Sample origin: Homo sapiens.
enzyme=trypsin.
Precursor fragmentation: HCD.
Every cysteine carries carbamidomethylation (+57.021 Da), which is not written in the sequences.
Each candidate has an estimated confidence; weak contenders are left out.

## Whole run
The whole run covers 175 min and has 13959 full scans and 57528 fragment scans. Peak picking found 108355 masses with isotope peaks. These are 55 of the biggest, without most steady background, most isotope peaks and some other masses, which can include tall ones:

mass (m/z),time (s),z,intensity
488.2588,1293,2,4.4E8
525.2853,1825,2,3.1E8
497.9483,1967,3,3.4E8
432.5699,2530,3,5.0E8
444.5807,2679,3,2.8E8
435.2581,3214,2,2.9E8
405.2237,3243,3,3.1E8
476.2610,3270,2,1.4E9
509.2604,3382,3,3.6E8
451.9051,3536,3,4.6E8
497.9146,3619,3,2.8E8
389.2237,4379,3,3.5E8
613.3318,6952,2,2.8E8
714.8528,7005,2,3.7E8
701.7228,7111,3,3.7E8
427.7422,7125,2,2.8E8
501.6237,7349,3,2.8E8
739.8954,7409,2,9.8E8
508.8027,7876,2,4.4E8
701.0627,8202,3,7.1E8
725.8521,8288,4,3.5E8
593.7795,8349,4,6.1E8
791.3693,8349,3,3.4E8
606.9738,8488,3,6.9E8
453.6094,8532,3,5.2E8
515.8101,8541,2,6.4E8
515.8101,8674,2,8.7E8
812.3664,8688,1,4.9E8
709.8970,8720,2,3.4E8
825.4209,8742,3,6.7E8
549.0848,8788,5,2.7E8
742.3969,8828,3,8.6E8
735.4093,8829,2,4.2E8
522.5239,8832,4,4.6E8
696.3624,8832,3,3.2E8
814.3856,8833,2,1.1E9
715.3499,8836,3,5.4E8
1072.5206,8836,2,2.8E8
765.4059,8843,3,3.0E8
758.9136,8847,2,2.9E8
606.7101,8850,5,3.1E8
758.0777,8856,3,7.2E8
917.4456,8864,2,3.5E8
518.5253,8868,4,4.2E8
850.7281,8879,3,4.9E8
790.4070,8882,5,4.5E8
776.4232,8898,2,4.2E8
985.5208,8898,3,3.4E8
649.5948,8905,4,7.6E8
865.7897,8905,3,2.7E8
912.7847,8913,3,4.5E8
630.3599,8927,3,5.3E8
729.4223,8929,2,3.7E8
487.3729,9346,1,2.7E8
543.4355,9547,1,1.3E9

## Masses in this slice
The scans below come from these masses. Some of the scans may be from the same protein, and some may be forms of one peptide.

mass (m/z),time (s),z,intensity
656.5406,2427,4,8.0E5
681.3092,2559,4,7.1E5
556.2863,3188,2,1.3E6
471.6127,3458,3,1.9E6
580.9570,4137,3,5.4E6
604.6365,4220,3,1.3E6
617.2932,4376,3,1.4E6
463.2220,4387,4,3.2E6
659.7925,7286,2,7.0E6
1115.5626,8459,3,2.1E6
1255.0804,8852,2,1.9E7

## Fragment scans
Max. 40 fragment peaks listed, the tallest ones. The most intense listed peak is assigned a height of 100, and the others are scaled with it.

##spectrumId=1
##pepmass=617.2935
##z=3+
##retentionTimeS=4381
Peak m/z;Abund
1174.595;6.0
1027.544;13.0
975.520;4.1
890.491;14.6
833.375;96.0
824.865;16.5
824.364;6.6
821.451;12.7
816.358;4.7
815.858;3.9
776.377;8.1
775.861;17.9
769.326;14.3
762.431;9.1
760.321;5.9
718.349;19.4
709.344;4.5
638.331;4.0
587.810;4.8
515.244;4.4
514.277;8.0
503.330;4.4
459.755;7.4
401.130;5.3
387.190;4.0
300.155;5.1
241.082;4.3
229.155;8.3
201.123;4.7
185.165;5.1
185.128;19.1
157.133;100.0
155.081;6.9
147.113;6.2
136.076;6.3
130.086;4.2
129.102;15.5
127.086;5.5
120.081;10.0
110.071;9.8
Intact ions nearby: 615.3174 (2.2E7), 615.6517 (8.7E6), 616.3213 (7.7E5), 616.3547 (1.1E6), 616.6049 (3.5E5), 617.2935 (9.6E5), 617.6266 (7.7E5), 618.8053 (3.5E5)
Possible identities: {"AIDDCTFHQCVRLSK": 0.99}
Source protein: AP-2 complex subunit mu (AP2M1, Q96CW1)
Ion assignments: immonium H (110.071), immonium F (120.081), y1-H2O (129.102), y1-NH3 (130.086), y1 (147.113), a2 (157.133), b2 (185.128), int. LS (201.123), b3 (300.155), y4 (503.330), y8(2+) (514.277), y9(2+) (587.810), y10(2+) (638.331), y11-H2O(2+) (709.344), y11(2+) (718.349), y6 (762.431), y12(2+) (775.861), y13-H2O(2+) (824.364), y13-NH3(2+) (824.865), y13(2+) (833.375), y7 (890.491), y8 (1027.544)

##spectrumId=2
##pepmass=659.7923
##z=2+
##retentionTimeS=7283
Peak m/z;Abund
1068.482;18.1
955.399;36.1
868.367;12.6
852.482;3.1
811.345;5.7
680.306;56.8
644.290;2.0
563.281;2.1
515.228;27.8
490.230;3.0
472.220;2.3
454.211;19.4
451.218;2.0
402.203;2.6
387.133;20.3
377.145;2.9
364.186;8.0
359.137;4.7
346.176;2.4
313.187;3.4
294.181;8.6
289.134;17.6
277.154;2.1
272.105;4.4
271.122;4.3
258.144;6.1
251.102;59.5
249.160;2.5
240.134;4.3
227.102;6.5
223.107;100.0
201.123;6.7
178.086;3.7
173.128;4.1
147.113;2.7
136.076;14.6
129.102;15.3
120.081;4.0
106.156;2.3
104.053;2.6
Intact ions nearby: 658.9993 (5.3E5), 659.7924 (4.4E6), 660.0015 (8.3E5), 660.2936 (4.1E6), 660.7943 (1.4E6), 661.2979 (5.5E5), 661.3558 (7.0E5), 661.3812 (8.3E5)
Possible identities: {"SYLSGMPECKF": 0.99}
Source protein: AP-2 complex subunit mu (AP2M1, Q96CW1)
Ion assignments: immonium M (104.053), immonium F (120.081), immonium Y (136.076), int. LS-CO (173.128), int. LS (201.123), a2 (223.107), int. PE (227.102), int. LSG-H2O (240.134), b2 (251.102), int. LSG (258.144), y2-NH3 (277.154), int. CK (289.134), y2 (294.181), b3-H2O (346.176), b3 (364.186), int. PEC (387.133), b4 (451.218), y3 (454.211), b5-H2O (490.230), int. PECK (515.228), y5 (680.306), y6 (811.345), y7 (868.367), y8 (955.399), y9 (1068.482)

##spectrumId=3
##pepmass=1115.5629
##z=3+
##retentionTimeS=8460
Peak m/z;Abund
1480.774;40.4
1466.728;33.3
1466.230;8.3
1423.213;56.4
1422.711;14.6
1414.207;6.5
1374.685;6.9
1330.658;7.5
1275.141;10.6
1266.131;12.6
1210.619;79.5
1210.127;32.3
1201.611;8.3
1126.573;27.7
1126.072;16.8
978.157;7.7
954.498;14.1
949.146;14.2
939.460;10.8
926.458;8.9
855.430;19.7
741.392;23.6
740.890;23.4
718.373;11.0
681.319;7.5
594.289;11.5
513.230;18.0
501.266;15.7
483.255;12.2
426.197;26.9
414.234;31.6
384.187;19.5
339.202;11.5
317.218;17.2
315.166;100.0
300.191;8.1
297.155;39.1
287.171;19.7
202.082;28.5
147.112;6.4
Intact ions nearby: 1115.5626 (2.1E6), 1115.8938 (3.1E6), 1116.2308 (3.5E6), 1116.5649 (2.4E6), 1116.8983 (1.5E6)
Possible identities: {"NSLVSPAQEPAPLQTAMEPQTTVVHNATDGIK": 0.90}
Source protein: Calcium/calmodulin-dependent protein kinase type II subunit gamma (CAMK2G, Q13555)
Ion assignments: y1 (147.112), b2 (202.082), a3 (287.171), b3-H2O (297.155), y3-NH3 (300.191), b3 (315.166), y3 (317.218), int. PLQ (339.202), int. SPAQ (384.187), b4 (414.234), int. PAQE (426.197), b5-H2O (483.255), b5 (501.266), int. PAQEPA (594.289), y7 (718.373), y14(2+) (740.890), y14(2+) M+1 (741.392), y8 (855.430), b9 (926.458), y9 (954.498), y21(2+) (1126.072), y21(2+) M+1 (1126.573), y23-NH3(2+) (1201.611), y23(2+) (1210.127), y23(2+) M+1 (1210.619), y24-NH3(2+) (1266.131), y27-NH3(2+) (1414.207), y27(2+) (1422.711), y28(2+) (1466.230), y14 (1480.774)

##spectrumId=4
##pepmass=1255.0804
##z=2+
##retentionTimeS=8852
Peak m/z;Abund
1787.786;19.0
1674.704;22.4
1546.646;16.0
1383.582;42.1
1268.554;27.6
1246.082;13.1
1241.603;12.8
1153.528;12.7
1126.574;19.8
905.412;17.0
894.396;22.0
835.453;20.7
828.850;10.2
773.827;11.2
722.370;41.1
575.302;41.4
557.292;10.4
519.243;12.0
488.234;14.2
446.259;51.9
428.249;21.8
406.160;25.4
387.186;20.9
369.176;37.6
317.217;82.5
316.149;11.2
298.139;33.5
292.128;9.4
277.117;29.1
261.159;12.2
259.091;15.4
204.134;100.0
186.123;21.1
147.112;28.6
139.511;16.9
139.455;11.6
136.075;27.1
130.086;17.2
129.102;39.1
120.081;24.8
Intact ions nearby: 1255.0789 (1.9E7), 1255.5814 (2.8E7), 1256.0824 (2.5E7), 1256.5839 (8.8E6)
Possible identities: {"(ac)-ATTATCTRFTDDYQLFEELGK": 0.99}
Source protein: Calcium/calmodulin-dependent protein kinase type II subunit gamma (CAMK2G, Q13555)
Ion assignments: immonium F (120.081), y1-H2O (129.102), y1-NH3 (130.086), immonium Y (136.075), y1 (147.112), y2-H2O (186.123), y2 (204.134), int. EE (259.091), int. LF (261.159), int. FE (277.117), int. YQ (292.128), b3-H2O (298.139), b3 (316.149), y3 (317.217), b4-H2O (369.176), b4 (387.186), int. FEE (406.160), y4-H2O (428.249), y4 (446.259), b5 (488.234), int. LFEE (519.243), y5-H2O (557.292), y5 (575.302), y6 (722.370), b13(2+) (773.827), b14-H2O(2+) (828.850), y7 (835.453), b15(2+) (894.396), b8 (905.412), y9 (1126.574), b10 (1153.528), y10 (1241.603), parent-H2O(2+) (1246.082), b11 (1268.554), b12 (1383.582), b13 (1546.646), b14 (1674.704), b15 (1787.786)

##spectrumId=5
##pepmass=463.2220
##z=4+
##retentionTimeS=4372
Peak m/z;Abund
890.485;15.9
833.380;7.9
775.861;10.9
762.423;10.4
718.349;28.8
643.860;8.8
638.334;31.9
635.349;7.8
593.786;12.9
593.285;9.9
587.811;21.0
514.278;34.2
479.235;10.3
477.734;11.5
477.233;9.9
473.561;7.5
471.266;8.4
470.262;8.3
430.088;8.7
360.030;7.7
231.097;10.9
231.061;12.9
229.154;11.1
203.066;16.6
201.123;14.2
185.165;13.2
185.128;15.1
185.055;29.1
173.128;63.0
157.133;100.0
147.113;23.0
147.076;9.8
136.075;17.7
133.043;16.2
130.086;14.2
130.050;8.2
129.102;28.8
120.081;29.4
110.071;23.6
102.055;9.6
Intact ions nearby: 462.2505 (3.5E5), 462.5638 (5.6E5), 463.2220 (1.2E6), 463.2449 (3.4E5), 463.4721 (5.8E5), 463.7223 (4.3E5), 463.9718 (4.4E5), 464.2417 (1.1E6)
The same neutral mass as scan 1, in a different charge state and at about the same time. Recurring here: that scan's y6, y7, y8(2+), y9(2+), y10(2+), y11(2+), y12(2+) and y13(2+).
Possible identities: {"AIDDCTFHQCVRLSK": 0.99}
Source protein: AP-2 complex subunit mu (AP2M1, Q96CW1)
Ion assignments: immonium H (110.071), immonium F (120.081), y1-H2O (129.102), y1-NH3 (130.086), immonium C(cam) (133.043), y1 (147.113), a2 (157.133), int. LS-CO (173.128), b2 (185.128), int. LS (201.123), int. DD-CO (203.066), int. DD (231.061), y11(3+) (479.235), y8(2+) (514.278), y9(2+) (587.811), y10(2+) (638.334), y11(2+) (718.349), y6 (762.423), y12(2+) (775.861), y13(2+) (833.380), y7 (890.485)

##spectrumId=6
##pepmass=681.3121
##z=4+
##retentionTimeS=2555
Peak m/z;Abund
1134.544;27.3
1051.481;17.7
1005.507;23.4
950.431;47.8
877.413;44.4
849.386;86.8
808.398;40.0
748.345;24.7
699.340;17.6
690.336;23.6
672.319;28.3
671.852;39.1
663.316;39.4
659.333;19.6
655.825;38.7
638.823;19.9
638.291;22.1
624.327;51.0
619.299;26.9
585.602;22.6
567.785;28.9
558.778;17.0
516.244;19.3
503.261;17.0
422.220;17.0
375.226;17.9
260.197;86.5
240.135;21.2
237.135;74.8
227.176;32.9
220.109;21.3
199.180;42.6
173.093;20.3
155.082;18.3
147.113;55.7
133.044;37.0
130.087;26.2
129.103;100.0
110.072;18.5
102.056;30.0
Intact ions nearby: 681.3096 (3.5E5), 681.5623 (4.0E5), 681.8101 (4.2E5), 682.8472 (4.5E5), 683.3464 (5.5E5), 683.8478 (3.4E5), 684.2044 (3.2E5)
Possible identities: {"VHNATDGIKGSTESCNTTTEDEDLK": 0.90}
Source protein: Calcium/calmodulin-dependent protein kinase type II subunit gamma (CAMK2G, Q13555)
Ion assignments: immonium E (102.056), immonium H (110.072), y1-H2O (129.103), y1-NH3 (130.087), immonium C(cam) (133.044), y1 (147.113), int. AT-H2O (155.082), int. AT (173.093), b2 (237.135), y2 (260.197), y3 (375.226), b4 (422.220), y5 (619.299), b6 (638.291), b13(2+) (655.825), b14-H2O(2+) (690.336), b14(2+) (699.340), y6 (748.345), b8 (808.398), y7 (849.386), y8 (950.431), y9 (1051.481)

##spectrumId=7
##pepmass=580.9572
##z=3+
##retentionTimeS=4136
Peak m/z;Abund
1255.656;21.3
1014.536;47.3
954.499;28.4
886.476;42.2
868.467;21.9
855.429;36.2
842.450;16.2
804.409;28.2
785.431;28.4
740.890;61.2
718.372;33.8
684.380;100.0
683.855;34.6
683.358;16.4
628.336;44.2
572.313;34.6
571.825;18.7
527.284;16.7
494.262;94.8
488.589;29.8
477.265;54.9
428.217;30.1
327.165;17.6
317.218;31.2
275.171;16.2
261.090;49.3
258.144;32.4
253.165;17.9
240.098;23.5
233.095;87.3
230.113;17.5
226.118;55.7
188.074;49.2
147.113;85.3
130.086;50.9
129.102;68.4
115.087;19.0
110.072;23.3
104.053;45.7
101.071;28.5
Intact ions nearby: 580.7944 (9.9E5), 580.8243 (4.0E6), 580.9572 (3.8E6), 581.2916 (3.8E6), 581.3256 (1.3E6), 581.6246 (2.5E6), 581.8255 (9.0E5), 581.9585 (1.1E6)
Compared with scan 3, the neutral mass is about 1603.82 Da lighter. The peaks in common include scan 3's y1, y3, y7, y8, y9 and y14(2+).
Possible identities: {"MEPQTTVVHNATDGIK": 0.99}
Source protein: Calcium/calmodulin-dependent protein kinase type II subunit gamma (CAMK2G, Q13555)
Ion assignments: immonium Q (101.071), immonium M (104.053), immonium H (110.072), y1-H2O (129.102), y1-NH3 (130.086), y1 (147.113), int. PQ (226.118), int. QT (230.113), a2 (233.095), y5-H2O(2+) (258.144), b2 (261.090), y3 (317.218), int. PQT (327.165), y8(2+) (428.217), y14(3+) (494.262), y10(2+) (527.284), y12(2+) (628.336), y13-H2O(2+) (683.358), y13-NH3(2+) (683.855), y7 (718.372), y14(2+) (740.890), y8 (855.429), y9 (954.499), y12 (1255.656)

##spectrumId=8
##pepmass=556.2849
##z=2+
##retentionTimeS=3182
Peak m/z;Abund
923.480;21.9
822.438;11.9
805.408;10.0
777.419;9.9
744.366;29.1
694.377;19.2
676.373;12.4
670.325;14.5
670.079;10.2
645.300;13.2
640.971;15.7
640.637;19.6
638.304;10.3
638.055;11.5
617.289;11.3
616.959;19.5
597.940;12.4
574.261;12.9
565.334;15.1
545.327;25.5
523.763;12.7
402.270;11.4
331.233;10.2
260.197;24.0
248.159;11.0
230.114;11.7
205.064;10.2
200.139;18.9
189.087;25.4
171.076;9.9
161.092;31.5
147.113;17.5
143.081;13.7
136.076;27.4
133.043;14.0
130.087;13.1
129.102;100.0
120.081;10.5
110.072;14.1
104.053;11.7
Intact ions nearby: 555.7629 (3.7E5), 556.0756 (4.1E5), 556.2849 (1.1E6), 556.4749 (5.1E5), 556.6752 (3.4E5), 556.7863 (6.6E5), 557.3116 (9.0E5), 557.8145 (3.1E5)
Possible identities: {"TSTQEYAAKI": 0.99}
Source protein: Calcium/calmodulin-dependent protein kinase type II subunit gamma (CAMK2G, Q13555)
Ion assignments: immonium Y (136.076), a2 (161.092), b2-H2O (171.076), b2 (189.087), y2 (260.197), y3 (331.233), y4 (402.270), y5 (565.334), y6 (694.377), y7-NH3 (805.408), y7 (822.438), y8 (923.480)

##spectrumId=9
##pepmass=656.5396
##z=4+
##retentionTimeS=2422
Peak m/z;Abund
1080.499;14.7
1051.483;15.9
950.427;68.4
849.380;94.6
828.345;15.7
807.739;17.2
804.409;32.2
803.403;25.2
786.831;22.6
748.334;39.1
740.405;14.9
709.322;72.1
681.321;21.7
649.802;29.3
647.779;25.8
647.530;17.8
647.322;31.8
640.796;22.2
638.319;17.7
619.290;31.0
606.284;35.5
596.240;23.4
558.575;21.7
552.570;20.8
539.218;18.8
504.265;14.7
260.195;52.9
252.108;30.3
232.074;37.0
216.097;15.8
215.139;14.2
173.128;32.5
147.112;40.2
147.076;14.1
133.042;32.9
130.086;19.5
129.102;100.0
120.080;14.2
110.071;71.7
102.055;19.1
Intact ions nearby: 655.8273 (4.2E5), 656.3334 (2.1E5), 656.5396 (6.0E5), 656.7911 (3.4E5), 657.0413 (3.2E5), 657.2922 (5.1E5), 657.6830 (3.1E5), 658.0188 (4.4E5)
Relative to scan 6, this peptide measures about 99.09 Da lighter. Recurring here: scan 6's y1, y2, y5, y6, y7, y8 and y9. Moved by the same mass, divided by the ion's charge: scan 6's b8 to 709.322 (b7 here), b13(2+) to 606.284 (b12(2+) here), b14(2+) to 649.802 (b13(2+) here).
Possible identities: {"HNATDGIKGSTESCNTTTEDEDLK": 0.99}
Source protein: Calcium/calmodulin-dependent protein kinase type II subunit gamma (CAMK2G, Q13555)
Ion assignments: immonium E (102.055), immonium H (110.071), y1-H2O (129.102), y1-NH3 (130.086), immonium C(cam) (133.042), y1 (147.112), int. NT (216.097), b2 (252.108), y2 (260.195), y4 (504.265), b5 (539.218), b16(3+) (558.575), b6 (596.240), b12(2+) (606.284), y5 (619.290), b13-H2O(2+) (640.796), b13(2+) (649.802), b7 (709.322), y6 (748.334), b15(2+) (786.831), y7 (849.380), y8 (950.427), y9 (1051.483)

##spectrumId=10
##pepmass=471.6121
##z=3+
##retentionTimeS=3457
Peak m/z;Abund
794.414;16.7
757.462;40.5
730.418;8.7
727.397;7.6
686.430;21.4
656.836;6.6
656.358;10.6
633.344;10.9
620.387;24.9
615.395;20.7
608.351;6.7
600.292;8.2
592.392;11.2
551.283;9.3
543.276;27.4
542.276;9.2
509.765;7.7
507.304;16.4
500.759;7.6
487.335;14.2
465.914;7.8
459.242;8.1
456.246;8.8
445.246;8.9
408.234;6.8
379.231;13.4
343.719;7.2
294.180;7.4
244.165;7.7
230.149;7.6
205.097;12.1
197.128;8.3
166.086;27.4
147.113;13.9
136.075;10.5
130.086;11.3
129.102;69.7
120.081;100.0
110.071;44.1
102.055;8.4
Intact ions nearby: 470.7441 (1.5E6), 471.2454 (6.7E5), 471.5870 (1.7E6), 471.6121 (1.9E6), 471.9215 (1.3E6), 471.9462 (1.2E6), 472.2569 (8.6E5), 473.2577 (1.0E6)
Possible identities: {"KEGDLIAAQARLK": 0.99}
Source protein: Prelamin-A/C (LMNA, P02545)
Ion assignments: immonium E (102.055), y1-H2O (129.102), y1-NH3 (130.086), y1 (147.113), a2 (230.149), y6(2+) (343.719), y4 (487.335), b5 (543.276), y5 (615.395), b6 (656.358), y6 (686.430), b7 (727.397), y7 (757.462)

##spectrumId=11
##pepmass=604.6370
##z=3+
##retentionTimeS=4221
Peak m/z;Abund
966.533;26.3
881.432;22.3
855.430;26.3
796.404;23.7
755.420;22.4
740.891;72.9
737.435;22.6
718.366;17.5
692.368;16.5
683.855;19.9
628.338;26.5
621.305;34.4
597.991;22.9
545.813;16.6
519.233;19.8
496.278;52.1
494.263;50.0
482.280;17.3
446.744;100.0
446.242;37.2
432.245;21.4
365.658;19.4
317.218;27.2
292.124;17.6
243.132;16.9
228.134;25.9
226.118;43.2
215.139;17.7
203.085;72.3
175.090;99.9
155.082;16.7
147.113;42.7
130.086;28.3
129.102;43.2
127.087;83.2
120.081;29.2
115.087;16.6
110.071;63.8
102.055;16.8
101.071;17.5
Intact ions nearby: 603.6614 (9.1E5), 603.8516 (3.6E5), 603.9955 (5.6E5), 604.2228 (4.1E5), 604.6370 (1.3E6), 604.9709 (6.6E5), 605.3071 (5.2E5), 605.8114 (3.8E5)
Relative to scan 7, the neutral mass is about 71.04 Da heavier. Recurring here: that scan's y1, y3, y7, y8, y12(2+), y14(2+) and y14(3+).
Possible identities: {"AMEPQTTVVHNATDGIK": 0.99}
Source protein: Calcium/calmodulin-dependent protein kinase type II subunit gamma (CAMK2G, Q13555)
Ion assignments: immonium Q (101.071), immonium E (102.055), immonium H (110.071), y1-H2O (129.102), y1-NH3 (130.086), y1 (147.113), a2 (175.090), b2 (203.085), int. PQ (226.118), y3 (317.218), y4 (432.245), y14(3+) (494.263), y12(2+) (628.338), y13-NH3(2+) (683.855), y13(2+) (692.368), y7 (718.366), y14(2+) (740.891), y15-H2O(2+) (796.404), y8 (855.430)

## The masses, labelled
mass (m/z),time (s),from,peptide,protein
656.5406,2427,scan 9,HNATDGIKGSTESCNTTTEDEDLK,CAMK2G
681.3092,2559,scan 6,VHNATDGIKGSTESCNTTTEDEDLK,CAMK2G
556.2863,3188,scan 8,TSTQEYAAKI,CAMK2G
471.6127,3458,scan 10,KEGDLIAAQARLK,LMNA
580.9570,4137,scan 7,MEPQTTVVHNATDGIK,CAMK2G
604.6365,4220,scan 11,AMEPQTTVVHNATDGIK,CAMK2G
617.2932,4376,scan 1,AIDDCTFHQCVRLSK,AP2M1
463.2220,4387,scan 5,AIDDCTFHQCVRLSK,AP2M1
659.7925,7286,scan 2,SYLSGMPECKF,AP2M1
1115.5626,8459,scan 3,NSLVSPAQEPAPLQTAMEPQTTVVHNATDGIK,CAMK2G
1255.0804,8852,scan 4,(ac)-ATTATCTRFTDDYQLFEELGK,CAMK2G

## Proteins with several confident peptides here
- Scans 1, 2 and 5: 2 peptides of AP-2 complex subunit mu (AP2M1, Q96CW1). These scans cover residues 204-214 and 242-256 of its 435 residues.
- Scans 3, 4, 6, 7, 8, 9 and 11: 7 peptides of Calcium/calmodulin-dependent protein kinase type II subunit gamma (CAMK2G, Q13555). These scans cover residues 2-22, 35-44 and 348-395 of its 558 residues.